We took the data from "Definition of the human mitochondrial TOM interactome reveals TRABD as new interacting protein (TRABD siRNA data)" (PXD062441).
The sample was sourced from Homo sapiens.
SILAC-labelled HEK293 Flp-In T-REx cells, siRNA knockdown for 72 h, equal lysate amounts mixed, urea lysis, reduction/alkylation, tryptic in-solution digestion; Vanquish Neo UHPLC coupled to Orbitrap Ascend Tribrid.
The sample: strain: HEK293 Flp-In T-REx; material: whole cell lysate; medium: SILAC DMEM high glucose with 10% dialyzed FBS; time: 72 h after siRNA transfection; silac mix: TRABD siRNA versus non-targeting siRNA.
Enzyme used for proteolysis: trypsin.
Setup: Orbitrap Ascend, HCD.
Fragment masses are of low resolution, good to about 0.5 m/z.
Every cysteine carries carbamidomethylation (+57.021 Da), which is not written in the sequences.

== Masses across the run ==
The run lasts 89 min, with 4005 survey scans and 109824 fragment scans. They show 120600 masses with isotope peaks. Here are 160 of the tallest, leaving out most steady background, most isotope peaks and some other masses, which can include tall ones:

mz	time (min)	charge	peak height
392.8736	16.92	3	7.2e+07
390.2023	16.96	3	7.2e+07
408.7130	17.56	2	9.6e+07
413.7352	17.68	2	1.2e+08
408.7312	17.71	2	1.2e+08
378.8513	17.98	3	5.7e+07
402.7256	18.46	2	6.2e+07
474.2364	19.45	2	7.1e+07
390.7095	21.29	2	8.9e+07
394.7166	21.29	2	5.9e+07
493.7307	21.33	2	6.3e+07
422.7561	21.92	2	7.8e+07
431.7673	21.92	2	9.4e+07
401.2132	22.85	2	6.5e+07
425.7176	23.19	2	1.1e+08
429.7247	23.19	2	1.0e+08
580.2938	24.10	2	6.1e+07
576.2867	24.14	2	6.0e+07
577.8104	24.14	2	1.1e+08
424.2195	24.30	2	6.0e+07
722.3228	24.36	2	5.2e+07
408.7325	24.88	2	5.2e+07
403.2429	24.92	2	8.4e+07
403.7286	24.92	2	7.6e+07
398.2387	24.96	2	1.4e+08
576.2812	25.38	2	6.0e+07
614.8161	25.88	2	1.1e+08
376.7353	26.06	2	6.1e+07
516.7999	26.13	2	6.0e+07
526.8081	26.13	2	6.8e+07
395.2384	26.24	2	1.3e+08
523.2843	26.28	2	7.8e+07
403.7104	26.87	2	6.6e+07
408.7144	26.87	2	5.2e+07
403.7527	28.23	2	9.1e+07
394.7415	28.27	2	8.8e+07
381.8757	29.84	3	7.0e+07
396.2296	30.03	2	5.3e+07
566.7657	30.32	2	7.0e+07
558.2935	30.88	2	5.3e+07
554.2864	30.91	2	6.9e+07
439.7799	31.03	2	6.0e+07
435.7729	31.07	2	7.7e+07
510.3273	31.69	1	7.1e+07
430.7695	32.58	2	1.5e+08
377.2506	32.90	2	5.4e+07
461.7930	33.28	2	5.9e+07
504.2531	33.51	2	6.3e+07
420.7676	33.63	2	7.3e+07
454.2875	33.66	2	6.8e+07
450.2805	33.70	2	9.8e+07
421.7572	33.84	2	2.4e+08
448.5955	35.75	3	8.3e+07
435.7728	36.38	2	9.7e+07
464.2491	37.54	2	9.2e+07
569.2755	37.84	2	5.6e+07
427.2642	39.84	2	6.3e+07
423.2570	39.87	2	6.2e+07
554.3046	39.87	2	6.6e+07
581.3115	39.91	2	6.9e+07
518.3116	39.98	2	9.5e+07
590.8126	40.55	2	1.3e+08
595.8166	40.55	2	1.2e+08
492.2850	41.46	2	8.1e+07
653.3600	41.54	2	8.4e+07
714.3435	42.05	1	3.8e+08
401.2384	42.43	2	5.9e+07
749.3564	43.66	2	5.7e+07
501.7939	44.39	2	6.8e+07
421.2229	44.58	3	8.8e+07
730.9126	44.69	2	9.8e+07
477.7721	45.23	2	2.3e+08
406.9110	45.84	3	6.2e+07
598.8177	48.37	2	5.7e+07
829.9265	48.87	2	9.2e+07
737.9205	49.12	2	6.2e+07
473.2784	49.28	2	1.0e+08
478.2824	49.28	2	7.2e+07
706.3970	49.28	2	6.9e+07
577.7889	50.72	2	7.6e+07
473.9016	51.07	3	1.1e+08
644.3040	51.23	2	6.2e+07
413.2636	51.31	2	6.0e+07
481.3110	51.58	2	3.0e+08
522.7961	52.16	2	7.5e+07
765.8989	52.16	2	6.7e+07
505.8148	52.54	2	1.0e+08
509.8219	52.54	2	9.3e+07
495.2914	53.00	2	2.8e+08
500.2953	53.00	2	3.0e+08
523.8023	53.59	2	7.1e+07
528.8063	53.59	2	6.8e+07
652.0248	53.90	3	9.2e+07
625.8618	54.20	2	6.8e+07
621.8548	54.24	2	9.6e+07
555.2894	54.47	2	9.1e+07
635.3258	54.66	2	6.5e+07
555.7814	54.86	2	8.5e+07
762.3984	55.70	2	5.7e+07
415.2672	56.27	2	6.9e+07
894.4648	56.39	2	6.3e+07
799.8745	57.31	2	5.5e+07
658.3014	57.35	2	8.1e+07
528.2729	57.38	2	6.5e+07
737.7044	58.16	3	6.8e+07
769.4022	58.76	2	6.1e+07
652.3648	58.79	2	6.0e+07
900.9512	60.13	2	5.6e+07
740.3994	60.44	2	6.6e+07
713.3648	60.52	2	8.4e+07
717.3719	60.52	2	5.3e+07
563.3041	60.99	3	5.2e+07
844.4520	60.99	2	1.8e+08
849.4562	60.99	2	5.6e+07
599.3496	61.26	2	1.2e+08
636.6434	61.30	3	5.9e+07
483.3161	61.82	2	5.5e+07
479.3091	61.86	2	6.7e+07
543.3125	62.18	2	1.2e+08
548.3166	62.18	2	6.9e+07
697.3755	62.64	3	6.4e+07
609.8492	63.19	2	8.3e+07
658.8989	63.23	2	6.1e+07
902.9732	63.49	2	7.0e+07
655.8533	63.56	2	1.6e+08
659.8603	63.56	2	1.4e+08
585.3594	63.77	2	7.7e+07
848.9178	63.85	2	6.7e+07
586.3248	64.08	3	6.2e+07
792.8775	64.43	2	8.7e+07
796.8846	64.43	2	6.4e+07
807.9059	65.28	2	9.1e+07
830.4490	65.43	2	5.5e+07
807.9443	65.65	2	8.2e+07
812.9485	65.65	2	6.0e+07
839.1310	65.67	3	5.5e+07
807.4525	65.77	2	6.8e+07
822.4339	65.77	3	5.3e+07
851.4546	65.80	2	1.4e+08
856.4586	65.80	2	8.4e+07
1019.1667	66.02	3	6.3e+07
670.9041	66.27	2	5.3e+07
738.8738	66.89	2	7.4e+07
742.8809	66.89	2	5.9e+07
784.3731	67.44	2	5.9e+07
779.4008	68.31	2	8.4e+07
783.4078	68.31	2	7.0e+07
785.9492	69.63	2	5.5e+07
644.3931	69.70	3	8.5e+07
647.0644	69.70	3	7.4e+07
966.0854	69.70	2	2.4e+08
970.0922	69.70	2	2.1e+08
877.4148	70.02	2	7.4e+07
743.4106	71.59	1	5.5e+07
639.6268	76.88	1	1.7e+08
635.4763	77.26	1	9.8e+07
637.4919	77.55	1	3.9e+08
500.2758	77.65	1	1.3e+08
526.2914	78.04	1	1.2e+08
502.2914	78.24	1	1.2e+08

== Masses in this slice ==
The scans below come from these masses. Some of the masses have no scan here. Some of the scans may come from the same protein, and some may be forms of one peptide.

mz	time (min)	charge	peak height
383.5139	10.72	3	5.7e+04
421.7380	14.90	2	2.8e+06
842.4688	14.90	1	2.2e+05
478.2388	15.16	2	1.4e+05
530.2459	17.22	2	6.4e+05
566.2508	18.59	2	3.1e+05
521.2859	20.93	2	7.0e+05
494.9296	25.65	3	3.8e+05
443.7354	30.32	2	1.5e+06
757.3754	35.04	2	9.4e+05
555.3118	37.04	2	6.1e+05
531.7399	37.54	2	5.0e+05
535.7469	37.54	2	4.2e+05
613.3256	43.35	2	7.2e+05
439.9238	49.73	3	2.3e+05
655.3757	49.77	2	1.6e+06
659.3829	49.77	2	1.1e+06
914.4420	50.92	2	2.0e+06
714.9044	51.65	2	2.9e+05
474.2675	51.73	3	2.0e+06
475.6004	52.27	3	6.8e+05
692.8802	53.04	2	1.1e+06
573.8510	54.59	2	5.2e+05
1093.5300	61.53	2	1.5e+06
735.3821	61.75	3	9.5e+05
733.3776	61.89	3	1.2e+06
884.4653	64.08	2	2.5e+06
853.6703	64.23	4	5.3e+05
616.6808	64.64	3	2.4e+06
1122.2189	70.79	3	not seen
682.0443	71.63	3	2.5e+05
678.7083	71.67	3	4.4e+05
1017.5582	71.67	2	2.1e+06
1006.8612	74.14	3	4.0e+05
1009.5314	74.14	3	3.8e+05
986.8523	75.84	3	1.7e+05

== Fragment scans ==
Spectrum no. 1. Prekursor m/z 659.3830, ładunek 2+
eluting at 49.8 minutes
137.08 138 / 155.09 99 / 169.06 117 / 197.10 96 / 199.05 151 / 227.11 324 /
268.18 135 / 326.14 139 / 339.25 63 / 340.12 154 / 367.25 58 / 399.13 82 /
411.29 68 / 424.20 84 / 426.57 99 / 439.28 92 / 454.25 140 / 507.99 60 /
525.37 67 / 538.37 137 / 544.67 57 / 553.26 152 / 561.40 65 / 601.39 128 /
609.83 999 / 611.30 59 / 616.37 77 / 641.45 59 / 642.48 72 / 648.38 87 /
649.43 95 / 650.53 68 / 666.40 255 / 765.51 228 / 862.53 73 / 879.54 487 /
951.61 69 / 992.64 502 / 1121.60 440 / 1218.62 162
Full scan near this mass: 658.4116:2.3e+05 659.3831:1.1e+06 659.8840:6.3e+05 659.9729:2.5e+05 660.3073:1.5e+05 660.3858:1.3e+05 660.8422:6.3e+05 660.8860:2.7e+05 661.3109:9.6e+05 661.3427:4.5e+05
Candidates, best first:
  VPELNVQNGVLK(+8) (prob. 99%)
Peak annotations: 137.08 [y1-H2O], 155.09 [y1], 169.06 [a2], 197.10 [b2], 268.18 [y2], 326.14 [b3], 367.25 [y3], 411.29 [a4], 424.20 [y4], 439.28 [b4], 525.37 [a5], 538.37 [y5], 553.26 [b5], 561.40 [y10++], 609.83 [y11++], 648.38 [y6-H2O], 649.43 [y6-NH3], 666.40 [y6], 765.51 [y7], 862.53 [y8-NH3], 879.54 [y8], 951.61 [b9], 992.64 [y9], 1121.60 [y10], 1218.62 [y11]

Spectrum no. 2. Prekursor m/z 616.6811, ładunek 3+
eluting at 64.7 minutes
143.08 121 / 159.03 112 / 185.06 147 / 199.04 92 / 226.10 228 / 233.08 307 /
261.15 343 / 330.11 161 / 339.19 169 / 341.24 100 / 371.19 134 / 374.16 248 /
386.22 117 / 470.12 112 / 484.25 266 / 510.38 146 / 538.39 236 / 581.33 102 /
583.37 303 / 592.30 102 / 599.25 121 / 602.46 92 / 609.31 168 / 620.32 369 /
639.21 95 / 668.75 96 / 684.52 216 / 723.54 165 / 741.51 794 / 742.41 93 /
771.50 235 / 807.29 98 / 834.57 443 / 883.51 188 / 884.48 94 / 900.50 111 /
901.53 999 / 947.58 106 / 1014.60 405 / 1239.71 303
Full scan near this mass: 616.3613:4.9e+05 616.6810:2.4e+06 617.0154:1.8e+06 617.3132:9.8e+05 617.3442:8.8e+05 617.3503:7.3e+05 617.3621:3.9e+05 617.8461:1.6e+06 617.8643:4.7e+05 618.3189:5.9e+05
Candidates, best first:
  VK(+8)PYLPQICGTVLWR(+10) (prob. 99%)
Peak annotations: 159.03 [W immonium], 185.06 [y1], 371.19 [y2], 484.25 [y3], 583.37 [y4], 609.31 [b5], 620.32 [y10++], 684.52 [y5], 723.54 [y6-H2O], 741.51 [y6], 742.41 [y6 isotope], 807.29 [y13++], 834.57 [b7], 883.51 [y7-H2O], 884.48 [y7-H2O isotope], 901.53 [y7], 947.58 [b8], 1014.60 [y8], 1239.71 [y10]

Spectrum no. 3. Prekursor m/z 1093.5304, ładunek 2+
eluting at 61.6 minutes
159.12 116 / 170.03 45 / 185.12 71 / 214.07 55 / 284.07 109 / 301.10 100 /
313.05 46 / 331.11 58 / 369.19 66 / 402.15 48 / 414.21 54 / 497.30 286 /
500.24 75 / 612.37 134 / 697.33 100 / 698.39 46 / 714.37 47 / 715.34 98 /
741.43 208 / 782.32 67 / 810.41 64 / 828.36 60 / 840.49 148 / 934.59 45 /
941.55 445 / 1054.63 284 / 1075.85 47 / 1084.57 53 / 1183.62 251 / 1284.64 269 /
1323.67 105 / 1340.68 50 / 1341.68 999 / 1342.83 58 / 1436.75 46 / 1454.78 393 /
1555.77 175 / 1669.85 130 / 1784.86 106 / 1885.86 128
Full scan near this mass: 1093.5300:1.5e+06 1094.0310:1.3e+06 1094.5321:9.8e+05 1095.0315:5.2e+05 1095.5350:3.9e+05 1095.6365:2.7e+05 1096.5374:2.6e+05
Candidates, best first:
  WNTDNTLGTEITVEDQLAR(+10) (prob. 99%)
Peak annotations: 185.12 [y1], 284.07 [b2-NH3], 301.10 [b2], 369.19 [y3], 402.15 [b3], 497.30 [y4], 500.24 [b4-NH3], 612.37 [y5], 714.37 [b6-H2O], 715.34 [b6-NH3], 741.43 [y6], 828.36 [b7-NH3], 840.49 [y7], 934.59 [y17-H2O++], 941.55 [y8], 1054.63 [y9], 1084.57 [precursor-H2O++], 1183.62 [y10], 1284.64 [y11], 1323.67 [y12-H2O], 1341.68 [y12], 1342.83 [y12 isotope], 1436.75 [y13-H2O], 1454.78 [y13], 1555.77 [y14], 1669.85 [y15], 1784.86 [y16], 1885.86 [y17]

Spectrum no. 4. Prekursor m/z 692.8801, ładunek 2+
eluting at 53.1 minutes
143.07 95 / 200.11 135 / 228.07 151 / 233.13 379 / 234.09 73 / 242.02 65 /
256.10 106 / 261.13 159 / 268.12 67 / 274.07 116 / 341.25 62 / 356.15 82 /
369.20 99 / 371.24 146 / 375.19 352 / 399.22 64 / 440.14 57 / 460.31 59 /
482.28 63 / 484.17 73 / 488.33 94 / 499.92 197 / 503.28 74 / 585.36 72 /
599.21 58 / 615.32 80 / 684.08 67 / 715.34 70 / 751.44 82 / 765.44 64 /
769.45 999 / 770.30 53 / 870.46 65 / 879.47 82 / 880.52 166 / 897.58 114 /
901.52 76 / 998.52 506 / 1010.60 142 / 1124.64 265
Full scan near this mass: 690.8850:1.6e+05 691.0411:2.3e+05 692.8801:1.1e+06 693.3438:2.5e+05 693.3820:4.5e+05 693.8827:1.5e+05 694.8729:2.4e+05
Candidates, best first:
  FINLQPSTLTDK(+8) (prob. 99%)
Peak annotations: 233.13 [a2], 261.13 [b2], 371.24 [y3], 375.19 [b3], 460.31 [a4], 488.33 [b4], 585.36 [y5], 599.21 [b5-NH3], 684.08 [precursor-H2O++], 751.44 [y7-H2O], 769.45 [y7], 770.30 [y7 isotope], 879.47 [y8-H2O], 880.52 [y8-NH3], 897.58 [y8], 901.52 [b8], 1010.60 [y9], 1124.64 [y10]

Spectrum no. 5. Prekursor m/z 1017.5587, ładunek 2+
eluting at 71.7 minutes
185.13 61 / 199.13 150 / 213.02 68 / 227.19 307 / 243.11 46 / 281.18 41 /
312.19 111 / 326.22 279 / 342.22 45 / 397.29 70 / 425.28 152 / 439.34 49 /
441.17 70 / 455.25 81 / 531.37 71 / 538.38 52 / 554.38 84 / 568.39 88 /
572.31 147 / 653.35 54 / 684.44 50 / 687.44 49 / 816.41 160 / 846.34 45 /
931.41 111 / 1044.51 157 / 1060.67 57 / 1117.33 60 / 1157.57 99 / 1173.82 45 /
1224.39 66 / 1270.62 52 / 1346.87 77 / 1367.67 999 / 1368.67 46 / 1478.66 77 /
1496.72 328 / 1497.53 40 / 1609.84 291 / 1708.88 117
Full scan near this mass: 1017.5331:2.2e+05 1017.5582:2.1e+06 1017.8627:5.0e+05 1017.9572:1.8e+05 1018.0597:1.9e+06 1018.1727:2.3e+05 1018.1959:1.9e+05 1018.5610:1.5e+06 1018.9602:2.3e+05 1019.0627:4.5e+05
Candidates, best first:
  ILVVIEPLLIDEDYYAR (prob. 99%)
Peak annotations: 199.13 [a2], 227.19 [b2], 326.22 [b3], 397.29 [a4], 425.28 [b4], 538.38 [b5], 554.38 [y4-H2O], 572.31 [y4], 684.44 [y11++], 687.44 [y5], 816.41 [y6], 931.41 [y7], 1044.51 [y8], 1157.57 [y9], 1270.62 [y10], 1367.67 [y11], 1368.67 [y11 isotope], 1478.66 [y12-H2O], 1496.72 [y12], 1497.53 [y12 isotope], 1609.84 [y13], 1708.88 [y14]

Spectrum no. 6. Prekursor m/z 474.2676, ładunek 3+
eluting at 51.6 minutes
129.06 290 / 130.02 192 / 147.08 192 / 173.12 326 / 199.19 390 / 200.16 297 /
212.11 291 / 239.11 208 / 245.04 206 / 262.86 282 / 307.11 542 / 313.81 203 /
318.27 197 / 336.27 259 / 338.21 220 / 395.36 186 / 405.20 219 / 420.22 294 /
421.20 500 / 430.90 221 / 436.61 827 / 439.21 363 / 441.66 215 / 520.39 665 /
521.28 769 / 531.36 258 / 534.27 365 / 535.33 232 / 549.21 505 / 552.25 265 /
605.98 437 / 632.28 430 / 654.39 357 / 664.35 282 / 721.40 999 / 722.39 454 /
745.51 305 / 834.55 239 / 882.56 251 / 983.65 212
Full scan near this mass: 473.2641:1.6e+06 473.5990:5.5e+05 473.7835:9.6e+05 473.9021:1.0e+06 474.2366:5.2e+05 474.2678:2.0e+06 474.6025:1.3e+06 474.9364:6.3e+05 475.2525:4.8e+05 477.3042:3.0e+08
Candidates, best first:
  LPNLTHLNLSGNK (prob. 99%)
Peak annotations: 129.06 [y1-H2O], 147.08 [y1], 307.11 [b3-H2O], 318.27 [y3], 395.36 [b7++], 405.20 [y4], 420.22 [b4-H2O], 421.20 [b4-NH3], 436.61 [y12+++], 441.66 [y8++], 521.28 [b5-H2O], 549.21 [y10++], 552.25 [b10++], 605.98 [y11++], 632.28 [y6], 654.39 [y12++], 745.51 [y7], 882.56 [y8], 983.65 [y9]

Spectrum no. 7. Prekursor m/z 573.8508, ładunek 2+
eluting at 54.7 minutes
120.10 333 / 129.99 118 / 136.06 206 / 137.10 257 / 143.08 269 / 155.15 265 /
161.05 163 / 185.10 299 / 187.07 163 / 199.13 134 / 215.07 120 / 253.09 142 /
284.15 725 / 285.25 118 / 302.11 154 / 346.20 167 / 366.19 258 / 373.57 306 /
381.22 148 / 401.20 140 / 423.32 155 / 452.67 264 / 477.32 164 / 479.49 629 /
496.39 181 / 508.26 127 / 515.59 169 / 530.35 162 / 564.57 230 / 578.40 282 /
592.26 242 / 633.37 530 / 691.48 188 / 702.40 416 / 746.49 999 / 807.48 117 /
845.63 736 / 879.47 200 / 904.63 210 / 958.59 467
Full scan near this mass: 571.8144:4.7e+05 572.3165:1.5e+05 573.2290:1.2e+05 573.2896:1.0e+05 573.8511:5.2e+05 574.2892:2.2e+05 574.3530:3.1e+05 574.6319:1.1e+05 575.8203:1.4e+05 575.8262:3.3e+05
Candidates, best first:
  STLVLHDLLK(+8) (prob. 99%)
Peak annotations: 137.10 [y1-H2O], 155.15 [y1], 161.05 [a2], 284.15 [b3-H2O], 302.11 [b3], 373.57 [y6++], 381.22 [y3], 401.20 [b4], 423.32 [y7++], 496.39 [y4], 530.35 [y9++], 633.37 [y5], 746.49 [y6], 845.63 [y7], 879.47 [b8], 958.59 [y8]

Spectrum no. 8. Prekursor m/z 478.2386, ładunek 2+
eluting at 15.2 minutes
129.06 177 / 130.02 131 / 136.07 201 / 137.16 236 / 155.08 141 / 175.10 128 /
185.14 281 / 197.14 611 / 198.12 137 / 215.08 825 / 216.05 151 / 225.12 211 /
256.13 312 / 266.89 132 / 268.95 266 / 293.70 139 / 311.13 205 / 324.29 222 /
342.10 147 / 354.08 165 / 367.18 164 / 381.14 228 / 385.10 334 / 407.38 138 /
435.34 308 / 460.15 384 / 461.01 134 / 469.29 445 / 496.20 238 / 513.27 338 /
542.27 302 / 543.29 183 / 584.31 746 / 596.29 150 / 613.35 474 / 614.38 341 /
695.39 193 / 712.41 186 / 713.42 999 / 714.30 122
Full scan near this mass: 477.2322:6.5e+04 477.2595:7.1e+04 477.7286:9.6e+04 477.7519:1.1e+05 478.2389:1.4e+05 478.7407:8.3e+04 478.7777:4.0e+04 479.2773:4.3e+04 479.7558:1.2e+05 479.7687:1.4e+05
Candidates, best first:
  ELEAQEAR(+10) (prob. 99%)
Peak annotations: 185.14 [y1], 215.08 [a2], 225.12 [b2-H2O], 256.13 [y2], 354.08 [b3-H2O], 367.18 [y3-H2O], 385.10 [y3], 469.29 [precursor-H2O++], 496.20 [y4-NH3], 513.27 [y4], 584.31 [y5], 713.42 [y6], 714.30 [y6 isotope]

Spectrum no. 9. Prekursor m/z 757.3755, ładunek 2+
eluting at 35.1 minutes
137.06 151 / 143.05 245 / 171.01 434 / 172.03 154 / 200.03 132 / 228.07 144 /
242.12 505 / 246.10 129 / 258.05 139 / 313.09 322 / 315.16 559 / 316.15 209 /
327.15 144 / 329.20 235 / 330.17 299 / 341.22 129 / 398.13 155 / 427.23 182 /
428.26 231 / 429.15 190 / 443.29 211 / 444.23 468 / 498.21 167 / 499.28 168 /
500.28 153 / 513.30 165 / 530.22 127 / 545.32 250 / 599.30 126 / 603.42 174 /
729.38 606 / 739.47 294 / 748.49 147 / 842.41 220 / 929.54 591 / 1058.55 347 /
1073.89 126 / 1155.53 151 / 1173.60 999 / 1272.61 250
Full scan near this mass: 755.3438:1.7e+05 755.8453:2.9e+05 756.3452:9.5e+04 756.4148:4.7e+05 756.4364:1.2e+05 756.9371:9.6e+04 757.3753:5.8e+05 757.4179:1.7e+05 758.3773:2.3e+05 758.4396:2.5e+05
Candidates, best first:
  LGAVDESLSEETQK(+8) (prob. 99%)
Peak annotations: 137.06 [y1-H2O], 143.05 [a2], 171.01 [b2], 242.12 [b3], 341.22 [b4], 428.26 [a5], 513.30 [y4], 729.38 [y6], 748.49 [precursor-H2O++], 842.41 [y7], 929.54 [y8], 1058.55 [y9], 1155.53 [y10-H2O], 1173.60 [y10], 1272.61 [y11]

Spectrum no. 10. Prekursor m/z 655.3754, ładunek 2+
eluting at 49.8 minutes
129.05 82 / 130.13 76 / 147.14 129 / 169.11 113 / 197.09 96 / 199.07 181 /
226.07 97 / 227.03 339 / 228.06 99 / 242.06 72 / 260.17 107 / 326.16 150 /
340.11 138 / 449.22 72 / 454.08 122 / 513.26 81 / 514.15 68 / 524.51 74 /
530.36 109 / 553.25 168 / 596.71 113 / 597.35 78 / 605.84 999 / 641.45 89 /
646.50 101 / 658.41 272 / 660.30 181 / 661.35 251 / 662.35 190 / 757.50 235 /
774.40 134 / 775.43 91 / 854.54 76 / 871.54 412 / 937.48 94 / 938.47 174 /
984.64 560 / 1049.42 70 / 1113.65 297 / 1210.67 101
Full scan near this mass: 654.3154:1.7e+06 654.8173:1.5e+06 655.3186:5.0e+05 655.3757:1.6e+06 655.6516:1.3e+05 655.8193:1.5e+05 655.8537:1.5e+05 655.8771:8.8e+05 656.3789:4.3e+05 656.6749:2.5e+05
Against scan 1, the neutral mass is about 8.02 Da lighter. Shared peaks include scan 1's b2, b3 and b5. Shifted by that mass: scan 1's y1 to 147.14, y2 to 260.17, y5 to 530.36, y6 to 658.41, y7 to 757.50.
Candidates, best first:
  VPELNVQNGVLK (prob. 99%)
Peak annotations: 129.05 [y1-H2O], 147.14 [y1], 169.11 [a2], 197.09 [b2], 242.06 [y2-H2O], 260.17 [y2], 326.16 [b3], 513.26 [y5-NH3], 530.36 [y5], 553.25 [b5], 605.84 [y11++], 641.45 [y6-NH3], 646.50 [precursor-H2O++], 658.41 [y6], 757.50 [y7], 854.54 [y8-NH3], 871.54 [y8], 984.64 [y9], 1113.65 [y10], 1210.67 [y11]

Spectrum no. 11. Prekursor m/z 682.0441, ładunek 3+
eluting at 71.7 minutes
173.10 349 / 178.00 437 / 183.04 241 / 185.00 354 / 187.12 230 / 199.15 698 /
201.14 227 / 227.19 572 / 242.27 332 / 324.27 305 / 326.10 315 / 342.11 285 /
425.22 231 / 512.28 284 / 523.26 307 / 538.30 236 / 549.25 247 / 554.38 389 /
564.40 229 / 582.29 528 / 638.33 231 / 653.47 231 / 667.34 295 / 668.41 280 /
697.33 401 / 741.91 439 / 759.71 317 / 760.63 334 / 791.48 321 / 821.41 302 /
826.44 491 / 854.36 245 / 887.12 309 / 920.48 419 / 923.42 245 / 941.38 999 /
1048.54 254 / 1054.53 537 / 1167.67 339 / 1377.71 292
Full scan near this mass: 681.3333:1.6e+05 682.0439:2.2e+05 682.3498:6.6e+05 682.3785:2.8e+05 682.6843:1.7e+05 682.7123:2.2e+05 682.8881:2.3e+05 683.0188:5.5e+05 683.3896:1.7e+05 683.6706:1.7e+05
Relative to scan 5, the neutral mass is about 10.01 Da heavier. The peaks in common include that scan's b2, b4 and b5. Moved by the same mass: scan 5's y4 to 582.29, y5 to 697.33, y6 to 826.44, y7 to 941.38, y8 to 1054.53.
Candidates, best first:
  ILVVIEPLLIDEDYYAR(+10) (prob. 99%)
Peak annotations: 185.00 [y1], 199.15 [a2], 227.19 [b2], 425.22 [b4], 538.30 [b5], 582.29 [y4], 667.34 [b6], 697.33 [y5], 826.44 [y6], 923.42 [y7-H2O], 941.38 [y7], 1054.53 [y8], 1167.67 [y9], 1377.71 [y11]

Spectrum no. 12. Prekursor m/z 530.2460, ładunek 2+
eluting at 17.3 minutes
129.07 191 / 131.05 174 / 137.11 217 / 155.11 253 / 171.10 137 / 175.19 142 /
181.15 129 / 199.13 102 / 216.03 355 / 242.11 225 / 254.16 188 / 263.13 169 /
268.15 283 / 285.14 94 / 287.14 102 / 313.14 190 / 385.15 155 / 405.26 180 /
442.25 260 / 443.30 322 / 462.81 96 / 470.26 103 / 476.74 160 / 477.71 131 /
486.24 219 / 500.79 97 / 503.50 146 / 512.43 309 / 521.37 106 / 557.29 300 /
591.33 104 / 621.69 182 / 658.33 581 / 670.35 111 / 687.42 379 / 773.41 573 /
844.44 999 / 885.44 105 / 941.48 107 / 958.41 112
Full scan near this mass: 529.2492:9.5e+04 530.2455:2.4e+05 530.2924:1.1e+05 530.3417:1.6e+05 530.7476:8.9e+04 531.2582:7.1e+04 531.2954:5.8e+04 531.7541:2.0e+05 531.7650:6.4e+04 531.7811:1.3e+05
Candidates, best first:
  TNADTDGMVK(+8) (prob. 99%)
Peak annotations: 137.11 [y1-H2O], 155.11 [y1], 199.13 [b2-NH3], 216.03 [b2], 254.16 [y2], 287.14 [b3], 385.15 [b4-NH3 or y3], 442.25 [y4], 486.24 [b5-NH3], 521.37 [precursor-H2O++], 557.29 [y5], 658.33 [y6], 773.41 [y7], 844.44 [y8], 958.41 [y9]

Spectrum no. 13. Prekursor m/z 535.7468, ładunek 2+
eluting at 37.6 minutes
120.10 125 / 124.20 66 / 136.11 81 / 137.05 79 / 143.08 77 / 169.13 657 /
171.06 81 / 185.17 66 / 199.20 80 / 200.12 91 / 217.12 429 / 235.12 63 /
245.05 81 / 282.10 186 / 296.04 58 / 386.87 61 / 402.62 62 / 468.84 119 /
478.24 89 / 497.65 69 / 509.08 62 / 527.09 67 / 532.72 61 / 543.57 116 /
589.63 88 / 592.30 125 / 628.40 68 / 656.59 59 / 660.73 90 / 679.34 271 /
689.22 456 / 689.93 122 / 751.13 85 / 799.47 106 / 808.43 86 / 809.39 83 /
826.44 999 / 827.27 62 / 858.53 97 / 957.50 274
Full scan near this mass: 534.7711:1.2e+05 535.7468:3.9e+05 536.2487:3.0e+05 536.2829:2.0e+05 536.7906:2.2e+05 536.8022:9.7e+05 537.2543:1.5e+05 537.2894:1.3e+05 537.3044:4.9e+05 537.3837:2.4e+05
Candidates, best first:
  LMFSNCYK(+8) (prob. 99%)
Peak annotations: 120.10 [F immonium], 136.11 [Y immonium], 217.12 [a2], 245.05 [b2], 478.24 [y3], 592.30 [y4], 679.34 [y5], 808.43 [y6-H2O], 826.44 [y6], 827.27 [y6 isotope], 957.50 [y7]

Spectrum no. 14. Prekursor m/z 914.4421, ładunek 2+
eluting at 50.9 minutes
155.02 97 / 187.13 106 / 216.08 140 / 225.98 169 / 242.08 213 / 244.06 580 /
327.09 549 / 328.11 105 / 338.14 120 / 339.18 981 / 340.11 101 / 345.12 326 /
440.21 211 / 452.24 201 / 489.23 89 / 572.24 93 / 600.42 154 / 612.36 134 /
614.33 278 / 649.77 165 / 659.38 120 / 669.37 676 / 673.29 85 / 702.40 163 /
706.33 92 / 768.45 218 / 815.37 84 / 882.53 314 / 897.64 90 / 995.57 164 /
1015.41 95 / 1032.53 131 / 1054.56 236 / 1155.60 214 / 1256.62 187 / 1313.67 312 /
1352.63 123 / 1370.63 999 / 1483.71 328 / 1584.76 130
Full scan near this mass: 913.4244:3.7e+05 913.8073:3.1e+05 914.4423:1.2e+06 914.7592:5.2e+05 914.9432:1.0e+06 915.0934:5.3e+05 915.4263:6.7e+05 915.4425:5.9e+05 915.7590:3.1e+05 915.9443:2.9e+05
Candidates, best first:
  NETLGGTCLNVGCIPSK(+8) (prob. 99%)
Peak annotations: 155.02 [y1], 216.08 [a2], 225.98 [b2-H2O], 242.08 [y2], 244.06 [b2], 327.09 [b3-H2O], 339.18 [y3], 345.12 [b3], 440.21 [b4-H2O], 452.24 [y4], 489.23 [y9-H2O++], 572.24 [b6], 612.36 [y5], 669.37 [y6], 673.29 [b7], 768.45 [y7], 815.37 [b8-H2O], 882.53 [y8], 995.57 [y9], 1032.53 [a10], 1155.60 [y10], 1256.62 [y11], 1313.67 [y12], 1352.63 [y13-H2O], 1370.63 [y13], 1483.71 [y14], 1584.76 [y15]

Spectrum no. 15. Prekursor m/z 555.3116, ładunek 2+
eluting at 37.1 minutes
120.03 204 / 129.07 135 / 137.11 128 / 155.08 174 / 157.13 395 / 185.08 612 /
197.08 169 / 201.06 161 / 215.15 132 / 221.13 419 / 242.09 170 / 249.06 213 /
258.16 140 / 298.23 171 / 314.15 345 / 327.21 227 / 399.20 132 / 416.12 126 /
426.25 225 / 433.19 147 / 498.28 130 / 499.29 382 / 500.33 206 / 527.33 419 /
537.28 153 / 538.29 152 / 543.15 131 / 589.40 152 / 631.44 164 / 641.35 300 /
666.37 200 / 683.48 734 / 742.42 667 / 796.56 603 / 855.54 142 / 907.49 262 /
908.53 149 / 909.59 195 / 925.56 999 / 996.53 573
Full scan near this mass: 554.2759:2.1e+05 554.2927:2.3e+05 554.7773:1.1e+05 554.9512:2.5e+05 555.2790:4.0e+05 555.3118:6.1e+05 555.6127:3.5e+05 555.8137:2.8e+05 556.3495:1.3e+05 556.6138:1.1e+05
Candidates, best first:
  LAELQEQLR(+10) (prob. 99%)
Peak annotations: 157.13 [a2], 185.08 [y1 or b2], 298.23 [y2], 314.15 [b3], 399.20 [y6++ or a4], 426.25 [y3], 537.28 [b5-H2O or y4-H2O], 666.37 [b6-H2O or y5-NH3], 683.48 [y5], 796.56 [y6], 907.49 [b8-H2O or y7-H2O], 925.56 [y7], 996.53 [y8]

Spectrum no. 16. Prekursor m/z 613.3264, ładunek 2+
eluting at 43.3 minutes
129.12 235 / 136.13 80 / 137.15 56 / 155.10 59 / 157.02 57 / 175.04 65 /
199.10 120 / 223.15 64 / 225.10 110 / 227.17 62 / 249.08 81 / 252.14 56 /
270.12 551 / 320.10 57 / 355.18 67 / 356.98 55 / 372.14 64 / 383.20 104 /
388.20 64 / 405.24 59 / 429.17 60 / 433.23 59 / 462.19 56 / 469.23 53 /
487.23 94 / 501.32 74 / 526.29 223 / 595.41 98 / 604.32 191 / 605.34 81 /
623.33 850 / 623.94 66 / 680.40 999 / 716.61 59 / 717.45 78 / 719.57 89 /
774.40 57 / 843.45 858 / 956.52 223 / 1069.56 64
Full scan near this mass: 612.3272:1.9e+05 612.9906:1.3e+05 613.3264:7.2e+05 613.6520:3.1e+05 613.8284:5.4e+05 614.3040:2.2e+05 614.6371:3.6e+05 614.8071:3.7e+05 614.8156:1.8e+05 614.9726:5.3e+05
Candidates, best first:
  GVLLYGPPGCGK(+8) (prob. 99%)
Peak annotations: 129.12 [a2], 136.13 [Y immonium], 155.10 [y1], 157.02 [b2], 252.14 [b3-H2O], 270.12 [b3], 355.18 [y3-NH3], 372.14 [y3], 383.20 [b4], 429.17 [y4], 526.29 [y5], 604.32 [precursor-H2O++], 623.33 [y6], 680.40 [y7], 843.45 [y8], 956.52 [y9], 1069.56 [y10]

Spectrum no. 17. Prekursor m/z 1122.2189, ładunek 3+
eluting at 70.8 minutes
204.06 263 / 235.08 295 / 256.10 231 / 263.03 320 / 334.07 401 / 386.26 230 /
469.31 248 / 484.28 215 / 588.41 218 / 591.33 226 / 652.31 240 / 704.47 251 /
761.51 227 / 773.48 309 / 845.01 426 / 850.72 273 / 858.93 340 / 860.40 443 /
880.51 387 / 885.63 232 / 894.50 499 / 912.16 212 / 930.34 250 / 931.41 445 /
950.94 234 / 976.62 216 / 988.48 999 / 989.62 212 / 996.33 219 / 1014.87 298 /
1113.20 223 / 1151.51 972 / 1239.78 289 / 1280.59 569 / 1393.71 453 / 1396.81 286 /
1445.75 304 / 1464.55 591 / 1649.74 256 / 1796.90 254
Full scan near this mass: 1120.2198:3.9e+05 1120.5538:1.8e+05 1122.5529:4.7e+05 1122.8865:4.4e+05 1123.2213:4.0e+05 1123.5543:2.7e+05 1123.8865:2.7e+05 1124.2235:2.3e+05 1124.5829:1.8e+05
Candidates, best first:
  VLGAHILGPGAGEMVNEAALALEYGASCEDIAR(+10) (prob. 99%)
Peak annotations: 256.10 [y2], 484.28 [y4], 591.33 [b6], 652.31 [b14++], 704.47 [b7], 761.51 [b8], 773.48 [y6], 858.93 [b18++], 860.40 [y7], 885.63 [b19-H2O++], 894.50 [b19++], 931.41 [y8], 950.94 [b20++], 988.48 [y9], 989.62 [y9 isotope], 1151.51 [y10], 1280.59 [y11], 1393.71 [y12], 1464.55 [y13]

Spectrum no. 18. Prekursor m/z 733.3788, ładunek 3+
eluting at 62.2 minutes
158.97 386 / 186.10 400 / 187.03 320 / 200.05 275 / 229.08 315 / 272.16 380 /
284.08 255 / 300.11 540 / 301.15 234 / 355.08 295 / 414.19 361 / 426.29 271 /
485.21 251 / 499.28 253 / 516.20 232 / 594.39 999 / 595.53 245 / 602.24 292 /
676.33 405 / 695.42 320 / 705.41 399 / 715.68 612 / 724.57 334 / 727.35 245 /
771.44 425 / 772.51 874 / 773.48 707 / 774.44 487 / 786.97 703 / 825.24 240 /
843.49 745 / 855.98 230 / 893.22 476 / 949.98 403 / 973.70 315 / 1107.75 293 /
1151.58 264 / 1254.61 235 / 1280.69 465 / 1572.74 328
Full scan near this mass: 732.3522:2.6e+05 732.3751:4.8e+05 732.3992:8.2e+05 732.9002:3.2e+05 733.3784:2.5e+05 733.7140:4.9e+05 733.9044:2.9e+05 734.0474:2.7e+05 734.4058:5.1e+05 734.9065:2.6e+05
Candidates, best first:
  IWNVIYEENCFK(+8)PQTIK(+8) (prob. 99%)
Peak annotations: 158.97 [W immonium], 272.16 [a2], 300.11 [b2], 414.19 [b3], 485.21 [a4], 594.39 [y5], 595.53 [y5 isotope], 705.41 [y11++], 727.35 [precursor-H2O+++], 771.44 [b6-H2O], 786.97 [y12++], 843.49 [y13++], 893.22 [y14++], 949.98 [y15++], 1151.58 [y9], 1280.69 [y10], 1572.74 [y12]

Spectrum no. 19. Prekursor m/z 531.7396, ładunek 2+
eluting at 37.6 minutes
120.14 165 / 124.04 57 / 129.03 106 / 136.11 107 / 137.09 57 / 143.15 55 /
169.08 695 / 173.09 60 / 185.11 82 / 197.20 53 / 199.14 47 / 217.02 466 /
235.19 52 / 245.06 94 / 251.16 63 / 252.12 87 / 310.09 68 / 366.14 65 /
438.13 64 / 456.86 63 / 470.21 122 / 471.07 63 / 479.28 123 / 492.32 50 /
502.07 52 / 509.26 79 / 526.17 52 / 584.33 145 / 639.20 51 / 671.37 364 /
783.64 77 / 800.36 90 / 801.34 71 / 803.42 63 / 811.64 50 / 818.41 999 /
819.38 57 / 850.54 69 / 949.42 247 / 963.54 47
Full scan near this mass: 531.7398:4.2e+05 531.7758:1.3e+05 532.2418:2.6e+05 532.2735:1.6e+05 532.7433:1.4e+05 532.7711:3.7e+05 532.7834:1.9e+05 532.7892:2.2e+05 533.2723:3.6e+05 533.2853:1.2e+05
Relative to scan 13, this peptide measures about 8.01 Da lighter. The peaks in common include that scan's b2. Shifted by that mass: scan 13's y3 to 470.21, y4 to 584.33, y5 to 671.37, y6 to 818.41, y7 to 949.42.
Candidates, best first:
  LMFSNCYK (prob. 99%)
Peak annotations: 120.14 [F immonium], 129.03 [y1-H2O], 136.11 [Y immonium], 217.02 [a2], 245.06 [b2], 310.09 [y2], 470.21 [y3], 479.28 [b4], 584.33 [y4], 671.37 [y5], 800.36 [y6-H2O], 818.41 [y6], 819.38 [y6 isotope], 949.42 [y7]

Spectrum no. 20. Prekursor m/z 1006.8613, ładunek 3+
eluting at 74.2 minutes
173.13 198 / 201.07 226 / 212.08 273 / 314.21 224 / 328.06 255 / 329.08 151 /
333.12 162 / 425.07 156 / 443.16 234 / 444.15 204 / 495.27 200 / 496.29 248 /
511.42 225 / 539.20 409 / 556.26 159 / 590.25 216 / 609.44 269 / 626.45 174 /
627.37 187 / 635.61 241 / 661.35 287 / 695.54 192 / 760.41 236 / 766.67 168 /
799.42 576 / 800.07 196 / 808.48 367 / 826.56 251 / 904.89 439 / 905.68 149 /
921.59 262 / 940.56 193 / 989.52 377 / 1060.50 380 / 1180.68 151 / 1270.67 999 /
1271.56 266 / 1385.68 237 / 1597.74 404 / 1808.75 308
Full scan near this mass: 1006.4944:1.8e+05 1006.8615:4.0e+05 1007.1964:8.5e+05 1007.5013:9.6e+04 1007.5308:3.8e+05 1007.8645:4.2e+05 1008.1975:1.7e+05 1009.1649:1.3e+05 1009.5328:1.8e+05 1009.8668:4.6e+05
Candidates, best first:
  TVLLSIQALLSAPNPDDPLANDVAEQWK (prob. 99%)
Peak annotations: 173.13 [a2], 201.07 [b2], 314.21 [b3], 333.12 [y2], 443.16 [y3-H2O], 495.27 [y8++], 496.29 [b5-H2O], 590.25 [y4], 609.44 [b6-H2O], 627.37 [b6], 661.35 [y5], 760.41 [y6], 799.42 [y14++], 808.48 [b8-H2O or b16-H2O++], 826.56 [b8], 904.89 [y16++], 921.59 [b9-H2O], 940.56 [y17++], 989.52 [y8], 1060.50 [y9], 1270.67 [y11], 1271.56 [y11 isotope], 1385.68 [y12], 1597.74 [y14], 1808.75 [y16]

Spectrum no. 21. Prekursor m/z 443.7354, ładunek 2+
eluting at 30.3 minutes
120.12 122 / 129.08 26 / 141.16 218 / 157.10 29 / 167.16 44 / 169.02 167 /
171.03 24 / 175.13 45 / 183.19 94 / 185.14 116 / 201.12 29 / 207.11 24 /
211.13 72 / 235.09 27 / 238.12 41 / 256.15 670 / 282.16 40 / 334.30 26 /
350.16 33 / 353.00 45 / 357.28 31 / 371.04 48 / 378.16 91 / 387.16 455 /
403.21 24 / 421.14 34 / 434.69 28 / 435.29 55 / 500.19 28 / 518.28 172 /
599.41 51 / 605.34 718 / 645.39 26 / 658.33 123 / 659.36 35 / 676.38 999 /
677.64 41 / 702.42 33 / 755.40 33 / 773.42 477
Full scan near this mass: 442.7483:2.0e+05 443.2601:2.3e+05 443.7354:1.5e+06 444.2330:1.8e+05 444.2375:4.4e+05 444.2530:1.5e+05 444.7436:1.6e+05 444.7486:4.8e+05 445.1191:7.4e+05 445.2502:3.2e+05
Candidates, best first:
  LPASFDAR(+10) (prob. 99%)
Peak annotations: 120.12 [F immonium], 167.16 [y1-H2O], 183.19 [a2], 185.14 [y1], 211.13 [b2], 238.12 [y2-H2O], 256.15 [y2], 282.16 [b3], 378.16 [y7-H2O++], 387.16 [y7++], 434.69 [precursor-H2O++], 500.19 [y4-H2O], 518.28 [y4], 605.34 [y5], 658.33 [y6-H2O], 676.38 [y6], 702.42 [b7], 755.40 [y7-H2O], 773.42 [y7]

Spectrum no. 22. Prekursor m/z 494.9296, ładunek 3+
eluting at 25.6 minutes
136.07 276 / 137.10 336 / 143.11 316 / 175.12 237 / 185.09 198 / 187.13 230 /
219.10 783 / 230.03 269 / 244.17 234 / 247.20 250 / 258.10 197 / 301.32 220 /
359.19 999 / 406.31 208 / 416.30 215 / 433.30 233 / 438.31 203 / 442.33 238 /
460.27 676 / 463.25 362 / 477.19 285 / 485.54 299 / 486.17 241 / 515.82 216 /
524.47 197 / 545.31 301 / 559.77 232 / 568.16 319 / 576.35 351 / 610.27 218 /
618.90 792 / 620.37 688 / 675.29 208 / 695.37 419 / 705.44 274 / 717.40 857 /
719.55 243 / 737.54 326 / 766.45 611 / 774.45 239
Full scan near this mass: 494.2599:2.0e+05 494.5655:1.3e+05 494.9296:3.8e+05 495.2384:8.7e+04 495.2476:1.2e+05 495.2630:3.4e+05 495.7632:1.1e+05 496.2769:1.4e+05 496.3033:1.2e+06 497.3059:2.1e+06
Candidates, best first:
  FVTSNTQELGK(+8)DK(+8) (prob. 99%)
Peak annotations: 137.10 [y1-H2O], 219.10 [a2], 247.20 [b2], 406.31 [y3], 463.25 [y4], 515.82 [y9-H2O++], 568.16 [y10++], 576.35 [y5], 618.90 [y11++], 705.44 [y6]

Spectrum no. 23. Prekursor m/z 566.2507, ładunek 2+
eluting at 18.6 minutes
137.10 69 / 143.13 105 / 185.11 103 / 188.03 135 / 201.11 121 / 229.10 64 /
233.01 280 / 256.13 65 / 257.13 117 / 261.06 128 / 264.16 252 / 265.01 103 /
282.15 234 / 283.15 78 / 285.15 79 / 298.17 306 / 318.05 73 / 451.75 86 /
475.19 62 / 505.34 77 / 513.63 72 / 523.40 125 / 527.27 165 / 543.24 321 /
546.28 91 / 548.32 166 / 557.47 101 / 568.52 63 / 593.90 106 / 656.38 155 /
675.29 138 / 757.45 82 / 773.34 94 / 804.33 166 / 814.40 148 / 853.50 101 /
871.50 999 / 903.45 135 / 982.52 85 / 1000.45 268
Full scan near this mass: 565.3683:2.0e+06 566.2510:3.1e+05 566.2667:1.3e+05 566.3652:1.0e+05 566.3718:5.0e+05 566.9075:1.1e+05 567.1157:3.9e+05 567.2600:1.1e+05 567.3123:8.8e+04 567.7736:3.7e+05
Candidates, best first:
  MEGGTENDLR(+10) (prob. 99%)
Peak annotations: 185.11 [y1], 233.01 [a2], 261.06 [b2], 298.17 [y2], 318.05 [b3], 527.27 [y4], 557.47 [precursor-H2O++], 656.38 [y5], 757.45 [y6], 814.40 [y7], 871.50 [y8], 982.52 [y9-H2O], 1000.45 [y9]

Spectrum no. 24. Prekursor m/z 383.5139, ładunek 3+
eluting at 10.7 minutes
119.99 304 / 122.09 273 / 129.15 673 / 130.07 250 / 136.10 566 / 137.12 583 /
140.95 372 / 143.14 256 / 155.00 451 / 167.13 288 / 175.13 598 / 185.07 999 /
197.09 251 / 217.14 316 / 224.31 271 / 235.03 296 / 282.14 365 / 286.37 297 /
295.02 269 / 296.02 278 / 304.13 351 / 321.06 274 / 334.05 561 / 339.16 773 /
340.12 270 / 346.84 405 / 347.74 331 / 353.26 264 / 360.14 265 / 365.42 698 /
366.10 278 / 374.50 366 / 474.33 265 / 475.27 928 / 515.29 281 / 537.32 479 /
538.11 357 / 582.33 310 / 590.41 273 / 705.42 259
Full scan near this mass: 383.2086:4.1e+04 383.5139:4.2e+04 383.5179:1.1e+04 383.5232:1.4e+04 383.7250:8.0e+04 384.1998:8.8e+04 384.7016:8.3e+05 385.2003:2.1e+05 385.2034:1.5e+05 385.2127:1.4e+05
Candidates, best first:
  AGADEDDK(+8)GPR(+10) (prob. 99%)
Peak annotations: 129.15 [b2], 167.13 [y1-H2O], 185.07 [y1], 282.14 [y2], 296.02 [y5++], 321.06 [y3-H2O], 339.16 [y3], 353.26 [y6++], 360.14 [y10+++], 475.27 [y4], 590.41 [y5], 705.42 [y6]

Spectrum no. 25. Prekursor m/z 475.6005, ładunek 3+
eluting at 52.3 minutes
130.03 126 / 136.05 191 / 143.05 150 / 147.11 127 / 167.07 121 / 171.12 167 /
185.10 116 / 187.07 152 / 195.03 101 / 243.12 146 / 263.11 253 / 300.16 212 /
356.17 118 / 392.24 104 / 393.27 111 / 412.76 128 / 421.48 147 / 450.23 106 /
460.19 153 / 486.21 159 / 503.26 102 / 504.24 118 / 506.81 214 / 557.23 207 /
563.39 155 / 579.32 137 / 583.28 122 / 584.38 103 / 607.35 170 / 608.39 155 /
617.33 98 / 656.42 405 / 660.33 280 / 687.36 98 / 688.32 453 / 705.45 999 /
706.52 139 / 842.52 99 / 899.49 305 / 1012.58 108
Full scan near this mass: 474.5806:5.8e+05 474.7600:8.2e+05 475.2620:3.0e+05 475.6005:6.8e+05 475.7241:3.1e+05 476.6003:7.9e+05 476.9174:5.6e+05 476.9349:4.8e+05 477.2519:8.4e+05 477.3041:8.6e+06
Candidates, best first:
  LGELLGHPSFQVK (prob. 99%)
Peak annotations: 143.05 [a2], 147.11 [y1], 171.12 [b2], 300.16 [b3], 356.17 [y3-H2O], 450.23 [y8++], 503.26 [y4-H2O], 504.24 [y4-NH3], 506.81 [y9++], 563.39 [y10++], 583.28 [b6], 608.39 [y5], 656.42 [y12++], 687.36 [y6-H2O], 705.45 [y6], 706.52 [y6 isotope], 842.52 [y7], 899.49 [y8], 1012.58 [y9]

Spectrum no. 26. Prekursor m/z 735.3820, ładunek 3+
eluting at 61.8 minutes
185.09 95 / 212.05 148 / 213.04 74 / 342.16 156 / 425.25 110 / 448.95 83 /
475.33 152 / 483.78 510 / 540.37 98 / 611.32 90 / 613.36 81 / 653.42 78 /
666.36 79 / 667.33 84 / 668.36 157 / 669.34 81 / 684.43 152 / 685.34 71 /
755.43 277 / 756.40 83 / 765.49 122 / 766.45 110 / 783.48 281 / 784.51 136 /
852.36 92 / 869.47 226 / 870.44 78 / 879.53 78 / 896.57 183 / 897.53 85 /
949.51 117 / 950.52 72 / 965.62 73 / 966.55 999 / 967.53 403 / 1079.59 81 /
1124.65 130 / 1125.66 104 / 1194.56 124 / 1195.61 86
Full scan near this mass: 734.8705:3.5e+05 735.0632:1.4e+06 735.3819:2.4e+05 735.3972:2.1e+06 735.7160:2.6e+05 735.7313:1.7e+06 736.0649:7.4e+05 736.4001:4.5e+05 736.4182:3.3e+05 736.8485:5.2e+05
Candidates, best first:
  IYNSIYIGSQDALIAHYPR(+10) (prob. 75%)
Peak annotations: 185.09 [y1], 653.42 [y5], 879.53 [y7], 896.57 [a8]

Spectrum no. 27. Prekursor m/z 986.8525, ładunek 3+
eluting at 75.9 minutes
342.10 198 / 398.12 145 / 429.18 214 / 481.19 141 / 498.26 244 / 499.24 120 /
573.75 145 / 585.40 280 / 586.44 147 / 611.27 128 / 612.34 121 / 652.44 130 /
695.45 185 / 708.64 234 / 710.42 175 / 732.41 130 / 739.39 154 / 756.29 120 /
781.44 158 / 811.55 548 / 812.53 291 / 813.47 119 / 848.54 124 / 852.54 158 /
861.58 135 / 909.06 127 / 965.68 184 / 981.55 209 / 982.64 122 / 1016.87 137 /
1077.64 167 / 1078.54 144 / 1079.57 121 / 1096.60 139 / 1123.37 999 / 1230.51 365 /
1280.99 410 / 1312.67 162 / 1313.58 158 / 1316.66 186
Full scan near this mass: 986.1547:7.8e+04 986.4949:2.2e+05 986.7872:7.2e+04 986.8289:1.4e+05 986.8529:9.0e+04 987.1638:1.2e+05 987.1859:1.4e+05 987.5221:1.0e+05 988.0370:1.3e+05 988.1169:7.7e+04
Candidates, best first:
  VTGQHPEVPPAFWNNAFTLLSAVSLPR(+10) (prob. 60%)
Peak annotations: 652.44 [y6], 732.41 [b7-NH3], 739.39 [y7], 848.54 [b8], 852.54 [y8], 965.68 [y9], 1096.60 [b11-NH3 or y20-H2O++], 1230.51 [b23-H2O++ or b23-NH3++]

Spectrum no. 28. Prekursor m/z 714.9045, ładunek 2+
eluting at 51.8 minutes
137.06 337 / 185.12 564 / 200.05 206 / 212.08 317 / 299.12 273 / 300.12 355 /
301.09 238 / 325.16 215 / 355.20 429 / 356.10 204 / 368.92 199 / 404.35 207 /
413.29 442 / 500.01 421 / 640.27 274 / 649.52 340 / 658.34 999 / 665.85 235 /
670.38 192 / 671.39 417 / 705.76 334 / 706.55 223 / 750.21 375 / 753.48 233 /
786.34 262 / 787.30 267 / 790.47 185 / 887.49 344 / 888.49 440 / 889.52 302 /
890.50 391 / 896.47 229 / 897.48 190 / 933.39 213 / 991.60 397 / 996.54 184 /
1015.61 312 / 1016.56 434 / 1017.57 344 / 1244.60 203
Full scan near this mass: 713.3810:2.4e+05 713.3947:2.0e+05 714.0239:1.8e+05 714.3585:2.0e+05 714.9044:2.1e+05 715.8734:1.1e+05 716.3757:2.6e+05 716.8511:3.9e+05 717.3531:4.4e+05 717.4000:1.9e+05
Relative to scan 6, the neutral mass is about 8.01 Da heavier. Shifted by that mass: that scan's y4 to 413.29, y6 to 640.27, y7 to 753.48, y8 to 890.50, y9 to 991.60.
Candidates, best first:
  LPNLTHLNLSGNK(+8) (prob. 99%)
Peak annotations: 137.06 [y1-H2O], 325.16 [b3], 413.29 [y4], 640.27 [y6], 658.34 [y12++ or b6-H2O], 705.76 [precursor-H2O++], 753.48 [y7], 890.50 [y8], 991.60 [y9], 1016.56 [b9], 1017.57 [b9 isotope]

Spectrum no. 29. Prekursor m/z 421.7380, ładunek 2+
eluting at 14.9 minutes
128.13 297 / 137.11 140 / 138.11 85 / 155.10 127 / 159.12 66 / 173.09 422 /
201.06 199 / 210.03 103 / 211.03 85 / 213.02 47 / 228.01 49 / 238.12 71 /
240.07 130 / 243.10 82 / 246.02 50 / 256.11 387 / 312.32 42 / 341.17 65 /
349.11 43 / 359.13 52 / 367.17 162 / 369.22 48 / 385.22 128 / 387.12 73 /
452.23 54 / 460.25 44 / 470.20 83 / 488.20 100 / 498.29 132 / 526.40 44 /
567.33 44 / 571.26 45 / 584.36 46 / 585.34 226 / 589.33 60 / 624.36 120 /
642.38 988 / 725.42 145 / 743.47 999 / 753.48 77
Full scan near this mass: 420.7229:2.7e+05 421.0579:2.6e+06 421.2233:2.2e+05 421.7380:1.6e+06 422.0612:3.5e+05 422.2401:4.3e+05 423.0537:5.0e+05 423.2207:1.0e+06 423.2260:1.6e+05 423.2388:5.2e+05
Candidates, best first:
  VTGSLETK(+8) (prob. 99%)
Peak annotations: 137.11 [y1-H2O], 155.10 [y1], 173.09 [a2], 201.06 [b2], 238.12 [y2-H2O], 240.07 [b3-H2O], 256.11 [y2], 367.17 [y3-H2O], 385.22 [y3], 498.29 [y4], 567.33 [y5-H2O], 585.34 [y5], 624.36 [y6-H2O], 642.38 [y6], 725.42 [y7-H2O], 743.47 [y7]

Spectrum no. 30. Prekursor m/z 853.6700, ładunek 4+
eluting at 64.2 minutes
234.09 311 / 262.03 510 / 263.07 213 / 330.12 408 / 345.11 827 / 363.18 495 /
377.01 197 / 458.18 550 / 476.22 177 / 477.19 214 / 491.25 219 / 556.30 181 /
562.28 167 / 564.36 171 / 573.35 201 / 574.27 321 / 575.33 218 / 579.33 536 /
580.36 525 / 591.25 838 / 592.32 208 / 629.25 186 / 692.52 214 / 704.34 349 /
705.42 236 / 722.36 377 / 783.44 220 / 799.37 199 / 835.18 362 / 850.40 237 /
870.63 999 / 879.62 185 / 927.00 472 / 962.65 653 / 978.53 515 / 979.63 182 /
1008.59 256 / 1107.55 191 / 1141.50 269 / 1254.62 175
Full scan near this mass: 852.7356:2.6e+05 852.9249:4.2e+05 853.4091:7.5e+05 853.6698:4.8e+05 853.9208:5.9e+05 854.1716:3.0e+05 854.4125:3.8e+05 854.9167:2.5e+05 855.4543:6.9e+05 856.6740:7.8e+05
Candidates, best first: not identified

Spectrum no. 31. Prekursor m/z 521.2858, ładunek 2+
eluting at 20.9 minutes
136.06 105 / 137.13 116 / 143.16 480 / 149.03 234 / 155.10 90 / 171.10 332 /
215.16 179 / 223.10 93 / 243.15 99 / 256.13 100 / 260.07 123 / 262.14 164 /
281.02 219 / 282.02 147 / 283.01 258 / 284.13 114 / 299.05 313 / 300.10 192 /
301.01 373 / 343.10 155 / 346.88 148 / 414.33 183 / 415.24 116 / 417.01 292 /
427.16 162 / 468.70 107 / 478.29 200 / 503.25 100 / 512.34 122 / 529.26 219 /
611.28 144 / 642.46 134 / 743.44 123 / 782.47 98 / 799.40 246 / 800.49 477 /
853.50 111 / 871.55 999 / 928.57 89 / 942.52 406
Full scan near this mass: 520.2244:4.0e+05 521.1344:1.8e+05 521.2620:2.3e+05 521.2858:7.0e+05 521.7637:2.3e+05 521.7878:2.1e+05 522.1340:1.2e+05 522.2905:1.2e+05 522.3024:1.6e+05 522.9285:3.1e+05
Candidates, best first:
  VAAGTLDASTK(+8) (prob. 99%)
Peak annotations: 137.13 [y1-H2O], 143.16 [a2], 155.10 [y1], 171.10 [b2], 256.13 [y2], 299.05 [b4], 343.10 [y3], 414.33 [y4], 512.34 [precursor-H2O++], 529.26 [y5], 642.46 [y6], 743.44 [y7], 782.47 [y8-H2O], 800.49 [y8], 853.50 [y9-H2O], 871.55 [y9], 942.52 [y10]

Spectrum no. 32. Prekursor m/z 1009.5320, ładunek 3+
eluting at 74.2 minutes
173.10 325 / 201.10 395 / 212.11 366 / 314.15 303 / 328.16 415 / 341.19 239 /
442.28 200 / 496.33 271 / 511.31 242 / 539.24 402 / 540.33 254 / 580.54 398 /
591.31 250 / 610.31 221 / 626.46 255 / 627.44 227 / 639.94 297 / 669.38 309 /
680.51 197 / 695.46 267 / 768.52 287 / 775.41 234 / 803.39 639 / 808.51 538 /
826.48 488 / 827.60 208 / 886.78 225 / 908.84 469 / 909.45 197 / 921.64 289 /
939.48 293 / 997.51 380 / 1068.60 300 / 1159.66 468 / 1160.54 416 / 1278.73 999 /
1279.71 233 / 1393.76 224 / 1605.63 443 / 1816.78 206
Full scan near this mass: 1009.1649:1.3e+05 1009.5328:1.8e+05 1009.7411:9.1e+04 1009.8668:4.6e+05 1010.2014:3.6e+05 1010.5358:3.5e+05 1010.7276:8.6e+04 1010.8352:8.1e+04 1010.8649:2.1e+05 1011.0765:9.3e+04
Compared with scan 20, the neutral mass is about 8.01 Da heavier. The peaks in common include scan 20's b2, b3 and b8. Moved by the same mass: that scan's y2 to 341.19, y5 to 669.38, y6 to 768.52, y8 to 997.51, y9 to 1068.60.
Candidates, best first:
  TVLLSIQALLSAPNPDDPLANDVAEQWK(+8) (prob. 99%)
Peak annotations: 173.10 [a2], 201.10 [b2], 314.15 [b3], 341.19 [y2], 442.28 [y7++], 496.33 [b5-H2O], 591.31 [y10++], 639.94 [y11++], 669.38 [y5], 768.52 [y6], 803.39 [y14++], 808.51 [b16-H2O++ or b8-H2O], 826.48 [b8], 827.60 [b8 isotope], 908.84 [y16++], 921.64 [b9-H2O], 939.48 [b9], 997.51 [y8], 1068.60 [y9], 1278.73 [y11], 1393.76 [y12], 1605.63 [y14], 1816.78 [y16]

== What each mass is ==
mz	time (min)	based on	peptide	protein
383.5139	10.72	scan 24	AGADEDDK(+8)GPR(+10)	BRD2
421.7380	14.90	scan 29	VTGSLETK(+8)	VDAC1
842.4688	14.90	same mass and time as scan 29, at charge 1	VTGSLETK(+8)	VDAC1
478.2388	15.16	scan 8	ELEAQEAR(+10)	PAF1
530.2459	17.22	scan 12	TNADTDGMVK(+8)	DLD
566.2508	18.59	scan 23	MEGGTENDLR(+10)	SRRT
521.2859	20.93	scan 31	VAAGTLDASTK(+8)	NCAPH
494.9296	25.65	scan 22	FVTSNTQELGK(+8)DK(+8)	SRRT
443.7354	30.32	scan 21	LPASFDAR(+10)	CTSB
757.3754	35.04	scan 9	LGAVDESLSEETQK(+8)	ERO1A
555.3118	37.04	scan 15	LAELQEQLR(+10)	BRD2
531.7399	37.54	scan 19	LMFSNCYK	BRD2 (or a close relative)
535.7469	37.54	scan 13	LMFSNCYK(+8)	BRD2 (or a close relative)
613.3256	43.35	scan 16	GVLLYGPPGCGK(+8)	ATAD1
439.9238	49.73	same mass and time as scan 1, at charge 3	VPELNVQNGVLK(+8)	SF3B1
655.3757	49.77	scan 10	VPELNVQNGVLK	SF3B1
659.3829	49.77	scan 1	VPELNVQNGVLK(+8)	SF3B1
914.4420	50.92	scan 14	NETLGGTCLNVGCIPSK(+8)	DLD
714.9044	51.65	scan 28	LPNLTHLNLSGNK(+8)	ANP32B
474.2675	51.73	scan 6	LPNLTHLNLSGNK	ANP32B
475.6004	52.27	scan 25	LGELLGHPSFQVK	NOC4L
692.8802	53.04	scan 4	FINLQPSTLTDK(+8)	ATAD1
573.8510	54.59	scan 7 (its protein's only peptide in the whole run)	STLVLHDLLK(+8)	ABR (or a close relative) (rests on one peptide)
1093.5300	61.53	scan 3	WNTDNTLGTEITVEDQLAR(+10)	VDAC1
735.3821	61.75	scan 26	IYNSIYIGSQDALIAHYPR(+10) (uncertain)	SF3B1, if the peptide is right
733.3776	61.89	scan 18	IWNVIYEENCFK(+8)PQTIK(+8)	ERO1A
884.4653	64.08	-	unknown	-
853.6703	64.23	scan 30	unknown	-
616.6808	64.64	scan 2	VK(+8)PYLPQICGTVLWR(+10)	SF3B1
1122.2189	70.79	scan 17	VLGAHILGPGAGEMVNEAALALEYGASCEDIAR(+10)	DLD
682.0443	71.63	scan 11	ILVVIEPLLIDEDYYAR(+10)	SF3B1
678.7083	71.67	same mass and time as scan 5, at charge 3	ILVVIEPLLIDEDYYAR	SF3B1
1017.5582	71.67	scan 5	ILVVIEPLLIDEDYYAR	SF3B1
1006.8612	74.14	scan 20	TVLLSIQALLSAPNPDDPLANDVAEQWK	UBE2N
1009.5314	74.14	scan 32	TVLLSIQALLSAPNPDDPLANDVAEQWK(+8)	UBE2N
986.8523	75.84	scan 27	VTGQHPEVPPAFWNNAFTLLSAVSLPR(+10) (uncertain)	NOC4L, if the peptide is right

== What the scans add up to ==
- Scans 1, 2, 5, 10 and 11: 3 peptides of Splicing factor 3B subunit 1 (SF3B1, O75533). These scans cover residues 574-590, 925-939 and 1138-1149 of its 1304 residues. Scan 26 may belong here too.
- Scans 3 and 29: 2 peptides of Non-selective voltage-gated ion channel VDAC1 (VDAC1, P21796). These scans cover residues 54-61 and 75-93 of its 283 residues.
- Scans 4 and 16: 2 peptides of Outer mitochondrial transmembrane helix translocase (ATAD1, Q8NBU5). These scans cover residues 128-139 and 154-165 of its 361 residues.
- Scans 9 and 18: 2 peptides of ERO1-like protein alpha (ERO1A, Q96HE7). These scans cover residues 137-150 and 199-215 of its 468 residues.
- Scans 12, 14 and 17: 3 peptides of Dihydrolipoyl dehydrogenase, mitochondrial (DLD, P09622). These scans cover residues 73-89, 431-440 and 450-482 of its 509 residues.
- Scans 13, 15, 19 and 24: 3 peptides of Bromodomain-containing protein 2 (BRD2, P25440). These scans cover residues 420-427, 520-528 and 567-577 of its 801 residues. 1 of the peptides could also come from a close relative.
- Scans 22 and 23: 2 peptides of Serrate RNA effector molecule homolog (SRRT, Q9BXP5). These scans cover residues 257-266 and 700-712 of its 876 residues.